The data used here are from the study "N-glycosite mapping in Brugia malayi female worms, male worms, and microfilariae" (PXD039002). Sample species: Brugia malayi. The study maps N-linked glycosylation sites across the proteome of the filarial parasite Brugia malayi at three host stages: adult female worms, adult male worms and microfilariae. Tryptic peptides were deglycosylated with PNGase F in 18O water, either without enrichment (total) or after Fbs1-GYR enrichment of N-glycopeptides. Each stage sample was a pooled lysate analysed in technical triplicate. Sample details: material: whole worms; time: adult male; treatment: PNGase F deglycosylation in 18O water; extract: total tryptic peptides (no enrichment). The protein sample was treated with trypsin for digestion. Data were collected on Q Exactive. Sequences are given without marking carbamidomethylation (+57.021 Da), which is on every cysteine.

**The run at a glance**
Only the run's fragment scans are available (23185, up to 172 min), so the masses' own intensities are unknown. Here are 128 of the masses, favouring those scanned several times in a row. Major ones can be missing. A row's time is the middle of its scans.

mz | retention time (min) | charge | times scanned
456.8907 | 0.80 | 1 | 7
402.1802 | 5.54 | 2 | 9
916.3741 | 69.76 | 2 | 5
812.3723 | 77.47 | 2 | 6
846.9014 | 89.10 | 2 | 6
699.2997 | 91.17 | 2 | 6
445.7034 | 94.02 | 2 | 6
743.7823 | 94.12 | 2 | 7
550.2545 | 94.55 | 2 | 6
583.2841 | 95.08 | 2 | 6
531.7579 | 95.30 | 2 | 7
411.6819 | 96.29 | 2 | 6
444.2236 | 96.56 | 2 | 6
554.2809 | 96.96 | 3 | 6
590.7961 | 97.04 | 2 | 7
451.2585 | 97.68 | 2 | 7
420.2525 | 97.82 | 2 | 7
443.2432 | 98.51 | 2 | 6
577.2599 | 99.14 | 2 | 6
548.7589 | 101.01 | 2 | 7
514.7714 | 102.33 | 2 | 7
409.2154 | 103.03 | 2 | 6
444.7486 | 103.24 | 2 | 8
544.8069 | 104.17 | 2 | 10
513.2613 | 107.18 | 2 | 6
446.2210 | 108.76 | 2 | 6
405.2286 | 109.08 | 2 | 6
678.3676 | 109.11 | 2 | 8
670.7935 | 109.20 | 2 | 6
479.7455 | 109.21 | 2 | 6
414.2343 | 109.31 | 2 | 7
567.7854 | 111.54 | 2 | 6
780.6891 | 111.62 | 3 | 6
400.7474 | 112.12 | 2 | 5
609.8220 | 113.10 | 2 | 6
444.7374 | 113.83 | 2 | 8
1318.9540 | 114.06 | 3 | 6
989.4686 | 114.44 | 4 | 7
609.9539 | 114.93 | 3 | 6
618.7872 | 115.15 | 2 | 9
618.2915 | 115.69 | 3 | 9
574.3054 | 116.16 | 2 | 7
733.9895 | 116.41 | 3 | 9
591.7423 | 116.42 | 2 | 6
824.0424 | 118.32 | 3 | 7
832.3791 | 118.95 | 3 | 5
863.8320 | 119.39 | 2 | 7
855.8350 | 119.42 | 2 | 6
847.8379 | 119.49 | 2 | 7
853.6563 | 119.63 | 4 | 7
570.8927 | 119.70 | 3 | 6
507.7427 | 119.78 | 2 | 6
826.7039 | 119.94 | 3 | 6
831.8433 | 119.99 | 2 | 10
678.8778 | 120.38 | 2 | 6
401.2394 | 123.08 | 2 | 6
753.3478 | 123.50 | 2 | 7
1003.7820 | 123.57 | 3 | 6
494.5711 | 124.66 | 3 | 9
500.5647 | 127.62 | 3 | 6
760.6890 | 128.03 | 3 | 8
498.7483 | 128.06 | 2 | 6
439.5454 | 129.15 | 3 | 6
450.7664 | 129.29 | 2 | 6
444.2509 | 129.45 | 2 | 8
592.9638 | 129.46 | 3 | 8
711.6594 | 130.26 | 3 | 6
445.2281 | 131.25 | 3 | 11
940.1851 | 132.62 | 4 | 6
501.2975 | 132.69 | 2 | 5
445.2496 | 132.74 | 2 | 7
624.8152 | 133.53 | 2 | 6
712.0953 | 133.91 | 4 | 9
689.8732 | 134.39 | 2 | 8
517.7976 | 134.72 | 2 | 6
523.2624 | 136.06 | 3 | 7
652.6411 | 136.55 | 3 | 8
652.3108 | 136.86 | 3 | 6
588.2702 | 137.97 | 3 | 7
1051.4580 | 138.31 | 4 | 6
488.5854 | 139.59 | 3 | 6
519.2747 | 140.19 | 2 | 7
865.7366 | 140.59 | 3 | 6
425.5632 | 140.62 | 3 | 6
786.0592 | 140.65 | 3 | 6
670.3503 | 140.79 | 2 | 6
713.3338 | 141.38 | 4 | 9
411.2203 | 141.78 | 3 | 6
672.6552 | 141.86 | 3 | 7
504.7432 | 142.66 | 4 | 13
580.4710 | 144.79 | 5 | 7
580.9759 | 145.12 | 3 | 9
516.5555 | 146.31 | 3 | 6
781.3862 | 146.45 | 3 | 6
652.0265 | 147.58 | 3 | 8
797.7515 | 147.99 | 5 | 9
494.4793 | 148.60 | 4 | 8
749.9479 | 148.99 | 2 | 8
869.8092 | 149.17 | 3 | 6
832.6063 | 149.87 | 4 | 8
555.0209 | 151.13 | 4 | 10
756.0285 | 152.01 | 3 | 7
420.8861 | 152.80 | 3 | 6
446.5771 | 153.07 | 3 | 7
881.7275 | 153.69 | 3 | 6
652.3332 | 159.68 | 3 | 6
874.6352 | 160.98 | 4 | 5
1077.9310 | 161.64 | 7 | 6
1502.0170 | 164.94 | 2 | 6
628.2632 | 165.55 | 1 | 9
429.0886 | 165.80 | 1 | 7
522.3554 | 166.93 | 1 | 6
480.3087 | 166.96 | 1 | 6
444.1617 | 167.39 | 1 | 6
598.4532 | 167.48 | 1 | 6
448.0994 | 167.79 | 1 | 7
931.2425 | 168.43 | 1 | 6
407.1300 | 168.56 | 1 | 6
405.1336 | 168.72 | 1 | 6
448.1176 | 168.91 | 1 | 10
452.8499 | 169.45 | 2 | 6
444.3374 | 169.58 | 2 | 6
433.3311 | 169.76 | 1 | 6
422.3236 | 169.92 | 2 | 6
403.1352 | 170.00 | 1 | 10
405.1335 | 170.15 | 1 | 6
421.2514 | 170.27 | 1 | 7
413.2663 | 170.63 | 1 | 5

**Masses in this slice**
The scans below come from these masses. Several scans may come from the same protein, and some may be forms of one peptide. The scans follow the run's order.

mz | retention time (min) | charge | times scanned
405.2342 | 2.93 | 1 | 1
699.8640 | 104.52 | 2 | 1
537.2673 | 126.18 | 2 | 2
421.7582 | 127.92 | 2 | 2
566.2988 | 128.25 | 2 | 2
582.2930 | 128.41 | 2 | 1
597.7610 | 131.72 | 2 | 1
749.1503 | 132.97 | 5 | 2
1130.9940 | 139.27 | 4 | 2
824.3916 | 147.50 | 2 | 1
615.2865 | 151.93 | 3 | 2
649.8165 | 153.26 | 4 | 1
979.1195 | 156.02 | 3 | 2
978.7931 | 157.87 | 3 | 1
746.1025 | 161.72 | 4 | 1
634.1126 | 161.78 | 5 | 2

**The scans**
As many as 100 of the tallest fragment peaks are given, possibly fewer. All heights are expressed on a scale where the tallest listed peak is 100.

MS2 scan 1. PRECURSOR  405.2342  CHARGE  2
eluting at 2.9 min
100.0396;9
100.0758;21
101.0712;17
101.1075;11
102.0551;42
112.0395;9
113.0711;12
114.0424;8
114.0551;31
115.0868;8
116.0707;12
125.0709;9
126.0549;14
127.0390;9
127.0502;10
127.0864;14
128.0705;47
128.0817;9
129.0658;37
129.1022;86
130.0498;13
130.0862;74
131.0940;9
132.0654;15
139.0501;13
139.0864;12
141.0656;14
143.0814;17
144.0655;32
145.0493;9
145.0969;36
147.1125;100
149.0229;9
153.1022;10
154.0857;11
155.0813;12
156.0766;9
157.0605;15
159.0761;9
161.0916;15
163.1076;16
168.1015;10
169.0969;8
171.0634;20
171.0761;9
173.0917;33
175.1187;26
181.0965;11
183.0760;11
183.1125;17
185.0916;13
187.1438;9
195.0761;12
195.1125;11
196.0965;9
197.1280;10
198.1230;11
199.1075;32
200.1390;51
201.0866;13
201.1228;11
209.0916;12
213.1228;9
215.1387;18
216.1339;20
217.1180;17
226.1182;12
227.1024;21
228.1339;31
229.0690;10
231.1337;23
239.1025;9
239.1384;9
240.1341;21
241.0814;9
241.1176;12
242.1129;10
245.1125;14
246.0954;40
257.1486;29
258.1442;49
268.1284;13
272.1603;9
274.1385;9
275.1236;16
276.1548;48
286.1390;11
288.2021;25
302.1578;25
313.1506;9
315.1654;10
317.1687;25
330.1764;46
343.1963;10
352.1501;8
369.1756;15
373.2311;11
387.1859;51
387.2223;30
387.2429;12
Possible identities: unidentified

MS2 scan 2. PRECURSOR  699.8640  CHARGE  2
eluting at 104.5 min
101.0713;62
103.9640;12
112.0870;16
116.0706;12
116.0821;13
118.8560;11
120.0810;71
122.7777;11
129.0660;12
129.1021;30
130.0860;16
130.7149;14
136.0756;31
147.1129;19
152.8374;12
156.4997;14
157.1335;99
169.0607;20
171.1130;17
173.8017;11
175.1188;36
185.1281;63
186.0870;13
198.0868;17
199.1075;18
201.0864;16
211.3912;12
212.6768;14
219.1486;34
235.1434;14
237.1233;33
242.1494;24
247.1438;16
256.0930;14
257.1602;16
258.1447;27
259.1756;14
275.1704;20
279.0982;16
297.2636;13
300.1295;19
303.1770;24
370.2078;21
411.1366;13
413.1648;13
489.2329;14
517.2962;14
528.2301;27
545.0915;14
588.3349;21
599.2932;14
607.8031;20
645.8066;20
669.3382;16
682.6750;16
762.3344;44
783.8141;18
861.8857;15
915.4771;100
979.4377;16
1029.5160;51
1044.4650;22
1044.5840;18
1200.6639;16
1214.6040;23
Possible identities:
  ALGQNPTEAEIQK - 0.99
Annotated peaks: {"101.0713": "imm Q", "129.1021": "y1-H2O", "130.0860": "y1-NH3", "147.1129": "y1", "157.1335": "a2", "185.1281": "b2", "242.1494": "b3", "257.1602": "y2-H2O", "258.1447": "y2-NH3", "275.1704": "y2", "300.1295": "internal GQN", "370.2078": "b4", "517.2962": "y4", "528.2301": "internal PTEAE", "588.3349": "y5", "599.2932": "y11-NH3 2+", "607.8031": "y11 2+", "915.4771": "y8", "1029.5160": "y9", "1214.6040": "y11"}

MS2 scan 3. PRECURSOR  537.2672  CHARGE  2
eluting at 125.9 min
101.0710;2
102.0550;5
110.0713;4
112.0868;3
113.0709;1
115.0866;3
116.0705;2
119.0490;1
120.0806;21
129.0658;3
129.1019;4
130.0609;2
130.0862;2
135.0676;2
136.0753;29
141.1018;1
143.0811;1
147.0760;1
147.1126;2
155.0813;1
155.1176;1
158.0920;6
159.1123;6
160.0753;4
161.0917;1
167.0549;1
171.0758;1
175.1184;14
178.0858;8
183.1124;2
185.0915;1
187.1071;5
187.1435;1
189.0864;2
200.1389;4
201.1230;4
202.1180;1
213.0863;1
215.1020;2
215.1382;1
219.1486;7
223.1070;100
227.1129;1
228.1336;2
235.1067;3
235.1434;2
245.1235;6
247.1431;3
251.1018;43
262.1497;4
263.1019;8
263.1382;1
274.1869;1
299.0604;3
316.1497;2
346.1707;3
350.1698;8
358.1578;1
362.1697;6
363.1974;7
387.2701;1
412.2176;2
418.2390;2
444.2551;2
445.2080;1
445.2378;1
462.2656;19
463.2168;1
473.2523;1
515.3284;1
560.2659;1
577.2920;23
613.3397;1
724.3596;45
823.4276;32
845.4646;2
Possible identities:
  SYVFDVTSR - 0.99
Annotated peaks: {"112.0868": "imm R-NH3", "120.0806": "imm F", "136.0753": "imm Y", "158.0920": "y1-NH3", "161.0917": "internal TS-CO", "171.0758": "internal TS-H2O", "175.1184": "y1", "183.1124": "internal VT-H2O", "187.1071": "internal DV-CO", "189.0864": "internal TS", "201.1230": "internal VT", "215.1020": "internal DV", "219.1486": "internal VF-CO", "223.1070": "a2", "235.1067": "internal FD-CO", "235.1434": "internal YV-CO", "245.1235": "y2-NH3", "247.1431": "internal VF", "251.1018": "b2", "262.1497": "y2", "263.1019": "internal FD", "263.1382": "internal YV", "316.1497": "internal DVT", "346.1707": "y3-NH3", "350.1698": "b3", "362.1697": "internal VFD", "363.1974": "y3", "412.2176": "y7 2+", "444.2551": "y4-H2O", "445.2378": "y4-NH3", "462.2656": "y4", "463.2168": "internal FDVT", "560.2659": "y5-NH3", "577.2920": "y5", "724.3596": "y6", "823.4276": "y7"}

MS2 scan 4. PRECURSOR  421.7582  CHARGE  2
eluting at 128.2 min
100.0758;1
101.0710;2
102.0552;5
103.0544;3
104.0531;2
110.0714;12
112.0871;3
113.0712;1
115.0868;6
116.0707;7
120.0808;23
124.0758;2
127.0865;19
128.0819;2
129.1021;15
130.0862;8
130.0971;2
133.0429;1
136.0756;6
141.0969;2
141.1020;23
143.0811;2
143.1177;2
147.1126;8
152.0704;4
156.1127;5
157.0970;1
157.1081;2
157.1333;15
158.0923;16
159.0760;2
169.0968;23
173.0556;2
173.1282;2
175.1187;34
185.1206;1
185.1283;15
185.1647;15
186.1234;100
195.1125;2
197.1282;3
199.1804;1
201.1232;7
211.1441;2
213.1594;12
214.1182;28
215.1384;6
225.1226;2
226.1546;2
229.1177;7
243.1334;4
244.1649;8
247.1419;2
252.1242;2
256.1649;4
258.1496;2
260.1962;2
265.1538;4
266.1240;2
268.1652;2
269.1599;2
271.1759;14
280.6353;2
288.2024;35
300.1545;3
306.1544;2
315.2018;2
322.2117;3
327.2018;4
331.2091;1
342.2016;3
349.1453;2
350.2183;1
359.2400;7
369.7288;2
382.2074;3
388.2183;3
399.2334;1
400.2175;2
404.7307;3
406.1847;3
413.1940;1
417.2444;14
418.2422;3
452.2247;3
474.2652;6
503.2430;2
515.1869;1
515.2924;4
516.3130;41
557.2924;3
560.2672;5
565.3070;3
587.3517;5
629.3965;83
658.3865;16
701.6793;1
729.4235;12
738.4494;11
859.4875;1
Possible identities:
  IAAIDALR - 0.98
Annotated peaks: {"112.0871": "imm R-NH3", "157.1081": "y1-H2O", "157.1333": "a2", "158.0923": "y1-NH3", "175.1187": "y1", "185.1283": "b2", "256.1649": "b3", "271.1759": "y2-NH3", "288.2024": "y2", "300.1545": "internal AID", "359.2400": "y3", "474.2652": "y4", "587.3517": "y5", "658.3865": "y6", "729.4235": "y7"}

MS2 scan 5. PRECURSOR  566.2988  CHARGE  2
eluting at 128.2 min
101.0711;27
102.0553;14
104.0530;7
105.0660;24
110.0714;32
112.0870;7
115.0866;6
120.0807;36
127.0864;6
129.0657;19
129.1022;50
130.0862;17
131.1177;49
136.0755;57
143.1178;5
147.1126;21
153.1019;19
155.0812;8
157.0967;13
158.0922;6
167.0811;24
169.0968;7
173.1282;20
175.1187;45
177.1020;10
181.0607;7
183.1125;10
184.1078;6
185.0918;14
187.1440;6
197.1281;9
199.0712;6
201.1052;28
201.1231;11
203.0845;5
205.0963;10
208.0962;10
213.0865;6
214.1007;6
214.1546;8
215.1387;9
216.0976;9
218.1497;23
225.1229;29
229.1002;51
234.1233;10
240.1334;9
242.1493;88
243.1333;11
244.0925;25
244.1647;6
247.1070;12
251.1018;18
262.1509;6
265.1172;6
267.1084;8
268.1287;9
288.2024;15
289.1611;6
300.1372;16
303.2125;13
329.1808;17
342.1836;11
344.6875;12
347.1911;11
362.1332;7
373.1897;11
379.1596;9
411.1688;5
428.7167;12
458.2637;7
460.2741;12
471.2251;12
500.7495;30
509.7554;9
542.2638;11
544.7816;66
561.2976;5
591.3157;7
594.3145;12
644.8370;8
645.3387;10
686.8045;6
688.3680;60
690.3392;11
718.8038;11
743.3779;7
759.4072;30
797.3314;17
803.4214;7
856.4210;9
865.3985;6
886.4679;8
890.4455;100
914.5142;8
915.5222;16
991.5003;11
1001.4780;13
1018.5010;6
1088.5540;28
Possible identities:
  IQMAPMIEAK - 0.99
Annotated peaks: {"101.0711": "imm Q", "102.0553": "imm E", "104.0530": "imm M", "129.1022": "y1-H2O", "130.0862": "y1-NH3", "147.1126": "y1", "201.1231": "y2-NH3", "214.1546": "a2", "218.1497": "y2", "225.1229": "b2-NH3", "242.1493": "b2", "300.1372": "internal MAP", "329.1808": "y3-H2O", "342.1836": "internal PMI", "344.6875": "y6 2+", "347.1911": "y3", "373.1897": "b3", "460.2741": "y4", "471.2251": "internal PMIE", "500.7495": "y9-H2O 2+", "509.7554": "y9 2+", "542.2638": "internal PMIEA", "591.3157": "y5", "688.3680": "y6", "759.4072": "y7", "890.4455": "y8", "1001.4780": "y9-NH3", "1018.5010": "y9"}
Likely co-fragmented peptide: AGDYTVPSTIEEEKR (3+), giving b2 129.0657, y1 175.1187, b3 244.0925, y2 303.2125, y4 561.2976, y5 690.3392, y6 803.4214, y8 991.5003, y9 1088.5540

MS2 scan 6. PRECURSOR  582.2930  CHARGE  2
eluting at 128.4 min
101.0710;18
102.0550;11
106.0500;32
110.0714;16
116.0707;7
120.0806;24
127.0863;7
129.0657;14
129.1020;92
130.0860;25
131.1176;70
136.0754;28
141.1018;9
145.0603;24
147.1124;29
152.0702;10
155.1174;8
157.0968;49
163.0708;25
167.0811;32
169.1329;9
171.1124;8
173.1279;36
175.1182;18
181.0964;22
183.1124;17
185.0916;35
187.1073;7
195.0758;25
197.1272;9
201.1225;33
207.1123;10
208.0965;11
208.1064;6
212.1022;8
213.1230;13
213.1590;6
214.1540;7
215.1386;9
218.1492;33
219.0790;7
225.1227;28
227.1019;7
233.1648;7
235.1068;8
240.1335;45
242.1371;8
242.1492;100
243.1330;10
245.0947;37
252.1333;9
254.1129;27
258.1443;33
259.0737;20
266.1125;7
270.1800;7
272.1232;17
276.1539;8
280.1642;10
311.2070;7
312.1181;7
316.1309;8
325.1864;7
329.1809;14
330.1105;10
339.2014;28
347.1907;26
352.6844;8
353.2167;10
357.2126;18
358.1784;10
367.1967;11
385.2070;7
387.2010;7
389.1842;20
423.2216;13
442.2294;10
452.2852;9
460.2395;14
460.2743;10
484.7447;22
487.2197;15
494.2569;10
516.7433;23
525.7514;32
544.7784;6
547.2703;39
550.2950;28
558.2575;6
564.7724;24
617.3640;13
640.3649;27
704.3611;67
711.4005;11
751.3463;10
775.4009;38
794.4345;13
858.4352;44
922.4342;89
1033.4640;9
Compared with scan 5, the neutral mass is about 31.99 Da heavier. The peaks in common include that scan's b2, y1, y2, y3 and y4. Shifted by that mass, divided by the ion's charge: that scan's y8 to 922.4342, y9 2+ to 525.7514.
Possible identities:
  IQM[Oxidation]APM[Oxidation]IEAK - 0.99
Annotated peaks: {"101.0710": "imm Q", "102.0550": "imm E", "129.1020": "y1-H2O", "130.0860": "y1-NH3", "147.1124": "y1", "201.1225": "y2-NH3", "214.1540": "a2", "218.1492": "y2", "225.1227": "b2-NH3", "242.1492": "b2", "316.1309": "internal M[Oxidation]AP", "325.1864": "b3-CH4SO", "329.1809": "y3-H2O", "347.1907": "y3", "352.6844": "y6 2+", "358.1784": "internal PM[Oxidation]I", "389.1842": "b3", "460.2743": "y4", "487.2197": "internal PM[Oxidation]IE", "516.7433": "y9-H2O 2+", "525.7514": "y9 2+", "550.2950": "precursor-CH4SO 2+", "558.2575": "internal PM[Oxidation]IEA", "640.3649": "y6-CH4SO", "704.3611": "y6", "711.4005": "y7-CH4SO", "775.4009": "y7", "858.4352": "y8-CH4SO", "922.4342": "y8", "1033.4640": "y9-NH3"}
Likely co-fragmented peptide: GVTVLFSPSIGS (2+), giving y1 106.0500, b2 157.0968, y2 163.0708, b3 258.1443, y3 276.1539, b4 357.2126, y5 460.2395, y6 547.2703, b6 617.3640

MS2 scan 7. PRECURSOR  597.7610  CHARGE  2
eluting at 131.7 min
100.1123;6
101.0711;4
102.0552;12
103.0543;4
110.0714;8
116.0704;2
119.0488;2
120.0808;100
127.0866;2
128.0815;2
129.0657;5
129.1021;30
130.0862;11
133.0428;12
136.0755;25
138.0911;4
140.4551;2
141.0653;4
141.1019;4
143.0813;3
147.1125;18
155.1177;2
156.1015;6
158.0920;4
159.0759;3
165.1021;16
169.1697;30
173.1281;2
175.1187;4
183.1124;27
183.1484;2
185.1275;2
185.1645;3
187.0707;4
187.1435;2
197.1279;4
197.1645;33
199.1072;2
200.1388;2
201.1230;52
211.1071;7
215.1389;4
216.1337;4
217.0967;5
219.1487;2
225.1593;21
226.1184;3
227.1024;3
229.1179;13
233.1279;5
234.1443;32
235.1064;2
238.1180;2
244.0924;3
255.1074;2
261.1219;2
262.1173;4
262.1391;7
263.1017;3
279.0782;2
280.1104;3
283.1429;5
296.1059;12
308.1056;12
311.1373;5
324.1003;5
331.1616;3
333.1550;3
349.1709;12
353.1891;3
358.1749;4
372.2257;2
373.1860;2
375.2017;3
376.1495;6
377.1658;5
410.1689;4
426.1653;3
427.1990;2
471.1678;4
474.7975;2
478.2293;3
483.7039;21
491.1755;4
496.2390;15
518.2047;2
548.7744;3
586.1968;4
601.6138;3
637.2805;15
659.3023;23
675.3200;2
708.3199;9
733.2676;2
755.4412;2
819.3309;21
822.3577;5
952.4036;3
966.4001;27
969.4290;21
Possible identities:
  EVFCYFDSK - 0.99
Annotated peaks: {"102.0552": "a1", "120.0808": "imm F", "129.1021": "y1-H2O", "130.0862": "y1-NH3", "133.0428": "imm C(cam)", "136.0755": "imm Y", "147.1125": "y1", "201.1230": "a2", "211.1071": "b2-H2O", "216.1337": "y2-H2O", "229.1179": "b2", "234.1443": "y2", "235.1064": "internal FD-CO", "263.1017": "internal FD", "280.1104": "internal FC-CO", "283.1429": "internal YF-CO", "296.1059": "internal CY-CO", "308.1056": "internal FC", "311.1373": "internal YF", "324.1003": "internal CY", "331.1616": "y3-H2O", "349.1709": "y3", "358.1749": "b3-H2O", "410.1689": "y6 2+", "426.1653": "internal YFD", "471.1678": "internal FCY", "478.2293": "y4-H2O", "483.7039": "y7 2+", "496.2390": "y4", "518.2047": "b4-H2O", "586.1968": "internal CYFD", "659.3023": "y5", "819.3309": "y6", "966.4001": "y7"}

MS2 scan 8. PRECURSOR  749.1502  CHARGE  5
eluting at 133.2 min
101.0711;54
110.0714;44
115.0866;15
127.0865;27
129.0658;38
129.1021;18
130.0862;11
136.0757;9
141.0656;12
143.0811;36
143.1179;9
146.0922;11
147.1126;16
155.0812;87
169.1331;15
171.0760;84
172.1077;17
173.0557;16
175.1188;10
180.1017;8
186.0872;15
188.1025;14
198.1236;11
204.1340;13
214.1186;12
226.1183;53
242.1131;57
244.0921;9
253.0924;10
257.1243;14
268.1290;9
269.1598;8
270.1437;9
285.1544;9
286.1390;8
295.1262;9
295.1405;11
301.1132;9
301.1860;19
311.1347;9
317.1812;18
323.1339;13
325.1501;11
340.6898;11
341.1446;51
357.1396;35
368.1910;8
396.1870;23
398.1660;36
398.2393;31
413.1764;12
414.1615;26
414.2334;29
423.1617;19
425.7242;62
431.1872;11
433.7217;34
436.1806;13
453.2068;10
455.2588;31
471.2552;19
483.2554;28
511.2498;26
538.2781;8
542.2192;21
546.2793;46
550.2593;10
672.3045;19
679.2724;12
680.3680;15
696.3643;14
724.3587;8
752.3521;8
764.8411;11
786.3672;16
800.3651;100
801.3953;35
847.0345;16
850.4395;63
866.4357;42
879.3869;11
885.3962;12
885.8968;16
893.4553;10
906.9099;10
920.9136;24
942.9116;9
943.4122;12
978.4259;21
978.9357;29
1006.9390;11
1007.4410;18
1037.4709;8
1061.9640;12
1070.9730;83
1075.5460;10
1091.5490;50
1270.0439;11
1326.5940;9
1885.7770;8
Possible identities: no peptide assigned

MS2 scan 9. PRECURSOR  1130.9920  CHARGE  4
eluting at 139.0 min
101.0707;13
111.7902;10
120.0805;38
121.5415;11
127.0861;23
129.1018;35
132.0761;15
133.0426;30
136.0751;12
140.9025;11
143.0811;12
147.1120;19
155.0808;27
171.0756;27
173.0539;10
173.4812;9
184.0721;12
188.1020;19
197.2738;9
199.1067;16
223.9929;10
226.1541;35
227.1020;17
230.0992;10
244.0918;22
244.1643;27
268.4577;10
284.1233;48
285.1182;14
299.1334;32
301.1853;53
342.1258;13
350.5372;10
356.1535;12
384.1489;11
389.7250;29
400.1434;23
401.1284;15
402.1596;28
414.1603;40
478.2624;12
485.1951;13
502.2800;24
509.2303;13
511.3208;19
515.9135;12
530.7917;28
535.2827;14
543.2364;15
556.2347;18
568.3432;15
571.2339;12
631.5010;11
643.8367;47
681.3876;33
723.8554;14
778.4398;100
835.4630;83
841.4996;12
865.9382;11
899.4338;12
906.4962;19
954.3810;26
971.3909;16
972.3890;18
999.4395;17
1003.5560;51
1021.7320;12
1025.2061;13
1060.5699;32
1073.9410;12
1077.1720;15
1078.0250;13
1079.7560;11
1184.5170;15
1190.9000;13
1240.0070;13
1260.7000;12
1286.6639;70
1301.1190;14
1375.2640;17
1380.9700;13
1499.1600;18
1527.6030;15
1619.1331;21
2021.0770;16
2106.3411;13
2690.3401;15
Possible identities: no peptide assigned

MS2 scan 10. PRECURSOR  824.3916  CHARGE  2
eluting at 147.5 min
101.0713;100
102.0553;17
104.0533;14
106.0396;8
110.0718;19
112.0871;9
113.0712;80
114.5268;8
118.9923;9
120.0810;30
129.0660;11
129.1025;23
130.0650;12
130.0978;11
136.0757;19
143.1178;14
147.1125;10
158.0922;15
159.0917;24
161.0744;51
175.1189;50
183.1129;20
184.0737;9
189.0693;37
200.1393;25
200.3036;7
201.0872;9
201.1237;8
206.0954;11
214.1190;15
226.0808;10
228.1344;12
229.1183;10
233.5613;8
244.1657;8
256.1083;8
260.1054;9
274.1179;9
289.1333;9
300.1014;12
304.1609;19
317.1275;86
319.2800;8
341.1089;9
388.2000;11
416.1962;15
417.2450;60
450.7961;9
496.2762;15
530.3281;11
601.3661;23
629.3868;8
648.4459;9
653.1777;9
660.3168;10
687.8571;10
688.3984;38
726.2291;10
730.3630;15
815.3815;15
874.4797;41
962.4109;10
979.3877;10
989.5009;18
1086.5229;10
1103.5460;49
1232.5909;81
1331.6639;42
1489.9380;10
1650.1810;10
Possible identities:
  GMQVENDWSAILER - 0.99
Annotated peaks: {"101.0713": "imm Q", "102.0553": "imm E", "104.0533": "imm M", "112.0871": "imm R-NH3", "158.0922": "y1-NH3", "159.0917": "imm W", "161.0744": "a2", "175.1189": "y1", "189.0693": "b2", "200.1393": "internal QV-CO", "201.1237": "internal VE-CO", "228.1344": "internal QV", "229.1183": "internal VE", "256.1083": "internal WS-H2O", "260.1054": "internal MQ", "274.1179": "internal WS", "289.1333": "a3", "300.1014": "b3-NH3", "304.1609": "y2", "317.1275": "b3", "388.2000": "a4", "416.1962": "b4", "417.2450": "y3", "530.3281": "y4", "601.3661": "y5", "688.3984": "y6", "730.3630": "y12 2+", "815.3815": "precursor-H2O 2+", "874.4797": "y7", "989.5009": "y8", "1086.5229": "y9-NH3", "1103.5460": "y9", "1232.5909": "y10", "1331.6639": "y11"}

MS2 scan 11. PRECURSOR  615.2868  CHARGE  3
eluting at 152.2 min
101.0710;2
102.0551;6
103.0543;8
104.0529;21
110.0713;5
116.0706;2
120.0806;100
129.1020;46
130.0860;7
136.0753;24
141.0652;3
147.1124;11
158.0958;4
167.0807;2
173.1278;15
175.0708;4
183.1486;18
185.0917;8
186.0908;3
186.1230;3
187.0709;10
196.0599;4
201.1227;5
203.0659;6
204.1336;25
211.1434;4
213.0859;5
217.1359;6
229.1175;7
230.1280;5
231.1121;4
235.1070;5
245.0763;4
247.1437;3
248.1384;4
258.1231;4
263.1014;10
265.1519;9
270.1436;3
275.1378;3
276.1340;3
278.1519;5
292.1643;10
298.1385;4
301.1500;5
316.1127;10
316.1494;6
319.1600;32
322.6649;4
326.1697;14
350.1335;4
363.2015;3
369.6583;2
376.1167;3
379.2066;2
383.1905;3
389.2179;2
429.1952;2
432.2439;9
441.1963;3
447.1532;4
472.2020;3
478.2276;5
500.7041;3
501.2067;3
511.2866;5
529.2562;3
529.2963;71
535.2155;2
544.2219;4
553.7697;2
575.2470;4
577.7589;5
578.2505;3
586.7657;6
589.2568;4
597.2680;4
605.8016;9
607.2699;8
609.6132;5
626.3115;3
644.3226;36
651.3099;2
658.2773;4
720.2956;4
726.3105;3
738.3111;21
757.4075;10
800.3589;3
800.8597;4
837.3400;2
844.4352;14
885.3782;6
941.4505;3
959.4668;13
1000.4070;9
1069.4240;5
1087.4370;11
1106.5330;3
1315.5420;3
Possible identities:
  YKADEMFDSLDPIDGK - 0.99
Annotated peaks: {"102.0551": "imm E", "104.0529": "imm M", "120.0806": "imm F", "129.1020": "y1-H2O", "130.0860": "y1-NH3", "136.0753": "imm Y", "147.1124": "y1", "173.1278": "internal SL-CO", "175.0708": "internal DS-CO", "183.1486": "internal PI-CO", "185.0917": "internal DP-CO", "186.1230": "y2-H2O", "187.0709": "internal AD", "201.1227": "internal SL", "203.0659": "internal DS", "204.1336": "y2", "211.1434": "internal PI", "213.0859": "internal DP", "229.1175": "internal LD", "235.1070": "internal FD-CO", "245.0763": "internal DE", "263.1014": "internal FD", "265.1519": "y5 2+", "275.1378": "b2-NH3", "292.1643": "b2", "298.1385": "internal DSL-H2O", "301.1500": "y3-H2O", "316.1127": "internal ADE", "316.1494": "internal DSL", "319.1600": "y3", "322.6649": "y6 2+", "326.1697": "internal LDP", "350.1335": "internal FDS", "363.2015": "b3", "369.6583": "b6 2+", "376.1167": "internal DEM", "379.2066": "y7 2+", "383.1905": "internal PIDG", "432.2439": "y4", "441.1963": "internal DPID", "447.1532": "internal ADEM", "478.2276": "b4", "500.7041": "b8 2+", "501.2067": "b8 2+ M+1", "511.2866": "y5-H2O", "529.2963": "y5", "535.2155": "b9-H2O 2+", "544.2219": "b9 2+", "553.7697": "y10 2+", "589.2568": "b5-H2O", "607.2699": "b5", "609.6132": "precursor-NH3 3+", "626.3115": "y6-H2O", "644.3226": "y6", "658.2773": "b11 2+", "720.2956": "b6-H2O", "738.3111": "b6", "757.4075": "y7", "844.4352": "y8", "885.3782": "b7", "941.4505": "y9-H2O", "959.4668": "y9", "1000.4070": "b8", "1069.4240": "b9-H2O", "1087.4370": "b9", "1106.5330": "y10", "1315.5420": "b11"}

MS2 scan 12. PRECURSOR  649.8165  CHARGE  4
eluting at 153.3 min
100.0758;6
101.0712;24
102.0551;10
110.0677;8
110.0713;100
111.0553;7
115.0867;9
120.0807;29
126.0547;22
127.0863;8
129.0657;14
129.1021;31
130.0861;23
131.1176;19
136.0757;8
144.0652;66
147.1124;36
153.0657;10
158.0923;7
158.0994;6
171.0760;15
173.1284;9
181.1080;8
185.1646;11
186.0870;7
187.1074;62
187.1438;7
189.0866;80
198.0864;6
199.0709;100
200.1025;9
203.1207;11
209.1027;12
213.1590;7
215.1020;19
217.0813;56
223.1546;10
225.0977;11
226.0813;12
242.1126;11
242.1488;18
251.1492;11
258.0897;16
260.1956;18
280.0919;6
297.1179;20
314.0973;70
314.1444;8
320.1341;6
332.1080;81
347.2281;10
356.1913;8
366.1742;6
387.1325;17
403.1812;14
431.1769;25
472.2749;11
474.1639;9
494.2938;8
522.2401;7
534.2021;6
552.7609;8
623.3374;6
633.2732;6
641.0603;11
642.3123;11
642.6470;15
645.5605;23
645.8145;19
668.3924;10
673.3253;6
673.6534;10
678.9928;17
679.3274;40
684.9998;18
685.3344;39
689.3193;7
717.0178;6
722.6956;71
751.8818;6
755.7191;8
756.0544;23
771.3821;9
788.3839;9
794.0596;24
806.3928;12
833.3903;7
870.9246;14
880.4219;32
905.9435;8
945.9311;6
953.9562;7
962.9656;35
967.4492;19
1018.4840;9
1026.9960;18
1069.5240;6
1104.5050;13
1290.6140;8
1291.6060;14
Possible identities:
  DTDVIQNAQAHISVHSPCEFSLK - 0.99
Annotated peaks: {"101.0712": "imm Q", "102.0551": "imm E", "110.0713": "imm H", "120.0807": "imm F", "129.1021": "y1-H2O", "130.0861": "y1-NH3", "147.1124": "y1", "158.0923": "internal NA-CO", "181.1080": "internal AH-CO", "185.1646": "internal VI-CO", "186.0870": "internal NA", "187.1074": "internal SV", "189.0866": "a2", "199.0709": "b2-H2O", "200.1025": "internal AQ", "209.1027": "internal AH", "213.1590": "internal VI", "215.1020": "internal DV", "217.0813": "b2", "223.1546": "internal HI-CO", "225.0977": "internal HS", "242.1488": "internal IQ", "251.1492": "internal HI", "258.0897": "internal PC", "260.1956": "y2", "314.0973": "b3-H2O", "314.1444": "internal QNA", "332.1080": "b3", "347.2281": "y3", "356.1913": "internal IQN", "387.1325": "internal PCE", "403.1812": "a4", "431.1769": "b4", "474.1639": "internal SPCE", "494.2938": "y4", "534.2021": "internal PCEF", "552.7609": "y9 2+", "623.3374": "y5", "642.3123": "y17 3+", "642.6470": "y17 3+ M+1", "645.5605": "precursor-NH3 4+", "645.8145": "y11 2+", "684.9998": "y18 3+", "685.3344": "y18 3+ M+1", "722.6956": "y19 3+", "755.7191": "y20 3+", "794.0596": "y21 3+", "806.3928": "y14 2+", "880.4219": "y7", "905.9435": "y16 2+", "953.9562": "y17-H2O 2+", "962.9656": "y17 2+", "967.4492": "y8", "1018.4840": "y18-NH3 2+", "1026.9960": "y18 2+", "1104.5050": "y9", "1290.6140": "y11"}

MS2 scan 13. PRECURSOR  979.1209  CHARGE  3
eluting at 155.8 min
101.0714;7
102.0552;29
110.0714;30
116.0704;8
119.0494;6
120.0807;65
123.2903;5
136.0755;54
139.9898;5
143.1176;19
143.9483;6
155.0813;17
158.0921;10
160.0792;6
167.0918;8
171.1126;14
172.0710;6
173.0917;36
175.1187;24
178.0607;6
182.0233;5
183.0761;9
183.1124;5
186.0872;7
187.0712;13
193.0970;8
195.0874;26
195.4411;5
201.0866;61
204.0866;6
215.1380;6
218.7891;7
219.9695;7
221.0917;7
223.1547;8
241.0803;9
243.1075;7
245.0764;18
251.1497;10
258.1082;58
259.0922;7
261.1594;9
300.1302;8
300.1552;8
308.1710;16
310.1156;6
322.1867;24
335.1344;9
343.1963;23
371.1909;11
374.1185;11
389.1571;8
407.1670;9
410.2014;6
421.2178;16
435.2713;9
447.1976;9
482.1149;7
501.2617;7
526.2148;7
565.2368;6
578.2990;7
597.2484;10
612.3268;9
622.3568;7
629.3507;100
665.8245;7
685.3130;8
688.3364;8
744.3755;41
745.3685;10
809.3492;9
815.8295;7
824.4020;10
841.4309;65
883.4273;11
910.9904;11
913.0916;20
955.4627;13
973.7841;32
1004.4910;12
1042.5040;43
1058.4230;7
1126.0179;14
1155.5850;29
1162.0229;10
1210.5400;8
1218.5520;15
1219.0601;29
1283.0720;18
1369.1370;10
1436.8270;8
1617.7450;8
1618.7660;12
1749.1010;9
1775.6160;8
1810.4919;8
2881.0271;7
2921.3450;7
Possible identities:
  AEGLENADEELFGANGYISNPN[Deamidated]GHIFR - 0.99
Annotated peaks: {"102.0552": "imm E", "110.0714": "imm H", "120.0807": "imm F", "136.0755": "imm Y", "143.1176": "internal GL-CO", "158.0921": "y1-NH3", "167.0918": "internal GH-CO", "171.1126": "internal GL", "172.0710": "internal NG", "173.0917": "a2", "175.1187": "y1", "183.0761": "b2-H2O", "186.0872": "internal NA", "187.0712": "internal EG", "193.0970": "internal GY-CO", "195.0874": "internal GH", "201.0866": "b2", "221.0917": "internal GY", "223.1547": "internal HI-CO", "241.0803": "internal EE-H2O", "243.1075": "internal GAN", "245.0764": "internal DE", "251.1497": "internal HI", "258.1082": "b3", "259.0922": "internal EE", "261.1594": "internal LF", "300.1302": "internal GANG", "300.1552": "internal EGL", "308.1710": "internal GHI", "310.1156": "internal N[Deamidated]GH", "322.1867": "y2", "335.1344": "internal NGY", "343.1963": "a4", "371.1909": "b4", "374.1185": "internal DEE", "407.1670": "internal PN[Deamidated]GH", "421.2178": "y7 2+", "435.2713": "y3", "578.2990": "y10 2+", "597.2484": "b6-NH3", "612.3268": "y5-NH3", "629.3507": "y5", "685.3130": "b7", "688.3364": "y12 2+", "744.3755": "y6", "745.3685": "y13 2+", "824.4020": "y7-NH3", "841.4309": "y7", "955.4627": "y8", "1042.5040": "y9", "1058.4230": "b10", "1126.0179": "y20 2+", "1155.5850": "y10", "1218.5520": "y22 2+", "1219.0601": "y22 2+ M+1", "1283.0720": "y23 2+"}

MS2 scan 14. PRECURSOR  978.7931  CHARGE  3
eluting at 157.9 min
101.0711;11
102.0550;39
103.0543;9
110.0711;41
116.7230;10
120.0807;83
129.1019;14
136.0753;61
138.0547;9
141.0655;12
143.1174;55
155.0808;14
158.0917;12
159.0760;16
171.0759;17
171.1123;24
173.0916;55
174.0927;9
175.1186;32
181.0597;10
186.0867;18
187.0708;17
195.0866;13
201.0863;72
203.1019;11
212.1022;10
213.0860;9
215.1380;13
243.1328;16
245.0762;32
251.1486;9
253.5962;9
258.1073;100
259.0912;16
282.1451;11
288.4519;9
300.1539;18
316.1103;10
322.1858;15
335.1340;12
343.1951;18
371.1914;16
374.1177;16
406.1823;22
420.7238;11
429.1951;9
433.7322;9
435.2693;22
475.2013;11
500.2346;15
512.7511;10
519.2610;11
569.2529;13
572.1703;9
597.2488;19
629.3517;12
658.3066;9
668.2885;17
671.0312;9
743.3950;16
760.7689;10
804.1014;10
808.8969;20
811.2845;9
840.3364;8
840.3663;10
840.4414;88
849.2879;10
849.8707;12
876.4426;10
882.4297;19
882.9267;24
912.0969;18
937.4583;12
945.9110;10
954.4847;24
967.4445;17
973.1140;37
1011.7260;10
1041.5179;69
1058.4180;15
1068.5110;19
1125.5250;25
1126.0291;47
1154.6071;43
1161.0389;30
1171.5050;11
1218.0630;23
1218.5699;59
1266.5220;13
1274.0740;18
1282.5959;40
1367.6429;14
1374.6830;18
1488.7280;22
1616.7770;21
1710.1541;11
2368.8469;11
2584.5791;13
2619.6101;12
Relative to scan 13, this peptide measures about 0.98 Da lighter. The peaks in common include scan 13's b2, b3, b4, b10, y1, y2, y3 and y5. Moved by the same mass, divided by the ion's charge: that scan's y6 to 743.3950, y7 to 840.4414, y7 2+ to 420.7238, y8 to 954.4847, y9 to 1041.5179.
Possible identities:
  AEGLENADEELFGANGYISNPNGHIFR - 0.99
Annotated peaks: {"102.0550": "imm E", "110.0711": "imm H", "120.0807": "imm F", "136.0753": "imm Y", "143.1174": "internal GL-CO", "158.0917": "y1-NH3", "159.0760": "internal EG-CO", "171.1123": "internal GL", "173.0916": "a2", "174.0927": "a2 M+1", "175.1186": "y1", "186.0867": "internal NA", "187.0708": "internal EG", "195.0866": "internal GH", "201.0863": "b2", "212.1022": "internal NP", "215.1380": "internal LE-CO", "243.1328": "internal LE", "245.0762": "internal DE", "251.1486": "internal HI", "258.1073": "b3", "259.0912": "internal EE", "282.1451": "internal EGL-H2O", "300.1539": "internal EGL", "316.1103": "internal ADE", "322.1858": "y2", "335.1340": "internal NGY", "343.1951": "a4", "371.1914": "b4", "374.1177": "internal DEE", "406.1823": "internal PNGH", "420.7238": "y7 2+", "429.1951": "internal EGLE", "435.2693": "y3", "500.2346": "b5", "512.7511": "y9-NH3 2+", "519.2610": "internal PNGHI", "597.2488": "b6-NH3", "629.3517": "y5", "668.2885": "b7-NH3", "743.3950": "y6", "808.8969": "y15 2+", "840.4414": "y7", "882.4297": "y16 2+", "882.9267": "y16 2+ M+1", "912.0969": "y25 3+", "937.4583": "y8-NH3", "954.4847": "y8", "973.1140": "precursor-NH3 3+", "1041.5179": "y9", "1058.4180": "b10", "1125.5250": "y20 2+", "1126.0291": "y20 2+ M+1", "1154.6071": "y10", "1161.0389": "y21 2+", "1171.5050": "b11", "1218.0630": "y22 2+", "1218.5699": "y22 2+ M+1", "1274.0740": "y23-NH3 2+", "1282.5959": "y23 2+", "1367.6429": "y25 2+", "1374.6830": "y12", "1488.7280": "y13", "1616.7770": "y15"}

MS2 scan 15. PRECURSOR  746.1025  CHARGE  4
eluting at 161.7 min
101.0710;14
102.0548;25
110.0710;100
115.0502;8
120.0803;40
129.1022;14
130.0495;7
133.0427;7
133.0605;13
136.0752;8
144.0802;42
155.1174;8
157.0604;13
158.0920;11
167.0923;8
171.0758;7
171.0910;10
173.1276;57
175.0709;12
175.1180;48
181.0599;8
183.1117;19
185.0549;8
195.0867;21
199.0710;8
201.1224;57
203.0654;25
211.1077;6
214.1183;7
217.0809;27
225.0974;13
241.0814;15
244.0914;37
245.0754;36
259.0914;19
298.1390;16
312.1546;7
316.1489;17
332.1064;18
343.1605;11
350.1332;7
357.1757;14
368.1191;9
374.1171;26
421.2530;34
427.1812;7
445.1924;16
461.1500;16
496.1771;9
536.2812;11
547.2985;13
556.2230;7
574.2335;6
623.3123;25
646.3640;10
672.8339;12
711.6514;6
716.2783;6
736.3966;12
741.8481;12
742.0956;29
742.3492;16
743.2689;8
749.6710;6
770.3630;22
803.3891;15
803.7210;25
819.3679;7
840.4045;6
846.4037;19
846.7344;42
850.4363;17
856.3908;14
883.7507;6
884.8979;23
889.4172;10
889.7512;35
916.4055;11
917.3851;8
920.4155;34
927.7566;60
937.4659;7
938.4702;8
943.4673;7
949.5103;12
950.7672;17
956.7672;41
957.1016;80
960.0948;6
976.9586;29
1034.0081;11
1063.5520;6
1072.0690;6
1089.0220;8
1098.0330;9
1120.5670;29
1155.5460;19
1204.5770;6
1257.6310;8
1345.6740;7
Possible identities:
  LSDEEVDQLLAGHDDSHGNVNISDFVR - 0.99
Annotated peaks: {"101.0710": "imm Q", "102.0548": "imm E", "110.0710": "imm H", "120.0803": "imm F", "158.0920": "y1-NH3", "167.0923": "internal GH-CO", "173.1276": "a2", "175.0709": "internal SD-CO", "175.1180": "y1", "183.1117": "b2-H2O", "185.0549": "internal SD-H2O", "195.0867": "internal GH", "201.1224": "b2", "203.0654": "internal SD", "214.1183": "internal NV", "217.0809": "internal DE-CO", "225.0974": "internal SH", "241.0814": "internal EE-H2O", "244.0914": "internal DQ", "245.0754": "internal DE", "259.0914": "internal EE", "298.1390": "b3-H2O", "316.1489": "b3", "332.1064": "internal SDE", "343.1605": "internal VDQ", "350.1332": "internal SDF", "357.1757": "internal DQL", "368.1191": "internal HDD", "374.1171": "internal DEE", "421.2530": "y3", "427.1812": "b4-H2O", "445.1924": "b4", "461.1500": "internal SDEE", "536.2812": "y4", "556.2230": "b5-H2O", "574.2335": "b5", "623.3123": "y5", "672.8339": "y12 2+", "736.3966": "y6", "741.8481": "precursor-NH3 4+", "742.0956": "precursor-NH3 4+ M+1", "742.3492": "precursor-NH3 4+ M+2", "770.3630": "y21 3+", "803.3891": "y22 3+", "803.7210": "y22 3+ M+1", "819.3679": "b15 2+", "846.4037": "y23 3+", "846.7344": "y23 3+ M+1", "850.4363": "y7", "856.3908": "y15 2+", "884.8979": "y16 2+", "889.4172": "y24 3+", "920.4155": "y17 2+", "927.7566": "y25 3+", "949.5103": "y8", "956.7672": "y26 3+", "957.1016": "y26 3+ M+1", "976.9586": "y18 2+", "1063.5520": "y9", "1089.0220": "y20-NH3 2+", "1120.5670": "y10", "1204.5770": "y22 2+", "1257.6310": "y11"}

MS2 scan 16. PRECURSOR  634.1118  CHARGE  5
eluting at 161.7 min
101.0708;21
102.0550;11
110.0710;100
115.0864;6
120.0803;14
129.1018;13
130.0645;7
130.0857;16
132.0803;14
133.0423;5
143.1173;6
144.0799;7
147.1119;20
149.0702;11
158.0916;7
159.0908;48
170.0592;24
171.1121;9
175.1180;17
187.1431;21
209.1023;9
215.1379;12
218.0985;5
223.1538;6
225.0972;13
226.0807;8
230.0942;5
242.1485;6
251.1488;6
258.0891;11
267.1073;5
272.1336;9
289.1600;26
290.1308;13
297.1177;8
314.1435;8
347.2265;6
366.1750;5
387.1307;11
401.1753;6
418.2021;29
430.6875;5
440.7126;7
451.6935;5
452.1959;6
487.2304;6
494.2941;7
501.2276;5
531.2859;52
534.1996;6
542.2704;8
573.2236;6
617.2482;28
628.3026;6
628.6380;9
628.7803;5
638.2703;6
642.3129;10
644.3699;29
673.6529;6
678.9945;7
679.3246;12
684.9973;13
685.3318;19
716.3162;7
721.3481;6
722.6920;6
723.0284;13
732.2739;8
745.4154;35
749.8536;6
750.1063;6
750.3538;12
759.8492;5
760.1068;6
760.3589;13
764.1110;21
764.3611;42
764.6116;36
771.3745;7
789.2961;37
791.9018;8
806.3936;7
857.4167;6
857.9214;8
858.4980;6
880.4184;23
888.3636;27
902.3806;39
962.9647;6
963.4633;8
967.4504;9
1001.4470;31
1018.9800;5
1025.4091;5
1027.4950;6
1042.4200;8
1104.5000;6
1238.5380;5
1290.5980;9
Compared with scan 12, the neutral mass is about 570.29 Da heavier. Shared peaks include that scan's y8, y9, y11, y14 2+, y17 2+, y17 3+, y18 3+ and y19 3+. Moved by the same mass: scan 12's b3 to 902.3806 (b8 here), b4 to 1001.4470 (b9 here).
Possible identities:
  IGDERDTDVIQNAQAHISVHSPCEFSLK - 0.90
Annotated peaks: {"101.0708": "imm Q", "102.0550": "imm E", "110.0710": "imm H", "120.0803": "imm F", "129.1018": "y1-H2O", "130.0857": "y1-NH3", "133.0423": "imm C(cam)", "143.1173": "a2", "147.1119": "y1", "171.1121": "b2", "314.1435": "internal QNA", "347.2265": "y3", "387.1307": "internal PCE", "401.1753": "internal DER", "440.7126": "y7 2+", "451.6935": "b8 2+", "452.1959": "b8 2+ M+1", "494.2941": "y4", "501.2276": "b9 2+", "534.1996": "internal PCEF", "642.3129": "y17 3+", "684.9973": "y18 3+", "685.3318": "y18 3+ M+1", "722.6920": "y19 3+", "723.0284": "y19 3+ M+1", "806.3936": "y14 2+", "880.4184": "y7", "902.3806": "b8", "962.9647": "y17 2+", "963.4633": "y17 2+ M+1", "967.4504": "y8", "1001.4470": "b9", "1104.5000": "y9", "1290.5980": "y11"}

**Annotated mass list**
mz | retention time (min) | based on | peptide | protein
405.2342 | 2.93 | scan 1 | unassigned | -
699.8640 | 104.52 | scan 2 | ALGQNPTEAEIQK | bma-mlc-5
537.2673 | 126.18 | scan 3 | SYVFDVTSR | Vitellogenin domain-containing protein (A0A4E9FEZ1)
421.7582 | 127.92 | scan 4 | IAAIDALR | Vitellogenin domain-containing protein (A0A4E9FEZ1)
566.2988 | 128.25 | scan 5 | IQMAPMIEAK | Vitellogenin domain-containing protein (A0A4E9FEZ1)
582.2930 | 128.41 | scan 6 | IQM[Oxidation]APM[Oxidation]IEAK | Vitellogenin domain-containing protein (A0A4E9FEZ1)
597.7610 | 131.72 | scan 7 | EVFCYFDSK | bma-mlc-5
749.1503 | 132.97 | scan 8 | unassigned | -
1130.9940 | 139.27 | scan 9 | unassigned | -
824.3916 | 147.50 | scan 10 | GMQVENDWSAILER | Vitellogenin domain-containing protein (A0A4E9FEZ1)
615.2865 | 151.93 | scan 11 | YKADEMFDSLDPIDGK | Bma-rme-1
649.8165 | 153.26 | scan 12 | DTDVIQNAQAHISVHSPCEFSLK | Vitellogenin domain-containing protein (A0A4E9FEZ1)
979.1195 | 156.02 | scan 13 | AEGLENADEELFGANGYISNPN[Deamidated]GHIFR | Vitellogenin domain-containing protein (A0A4E9FEZ1)
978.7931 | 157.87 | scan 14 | AEGLENADEELFGANGYISNPNGHIFR | Vitellogenin domain-containing protein (A0A4E9FEZ1)
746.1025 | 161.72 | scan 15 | LSDEEVDQLLAGHDDSHGNVNISDFVR | bma-mlc-5
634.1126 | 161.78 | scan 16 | IGDERDTDVIQNAQAHISVHSPCEFSLK | Vitellogenin domain-containing protein (A0A4E9FEZ1)

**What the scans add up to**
- Scans 2, 7 and 15: 3 peptides of BMA-MLC-5 (bma-mlc-5, A0A0K0JK73). These scans cover residues 17-25, 41-53 and 120-146 of its 151 residues.
- Scans 3, 4, 5, 6, 10, 12, 13, 14 and 16: 7 peptides of Vitellogenin domain-containing protein (Bm14109, A0A4E9FEZ1). These scans cover residues 52-60, 65-92, 100-113, 209-218, 490-497 and 653-679 of its 3125 residues.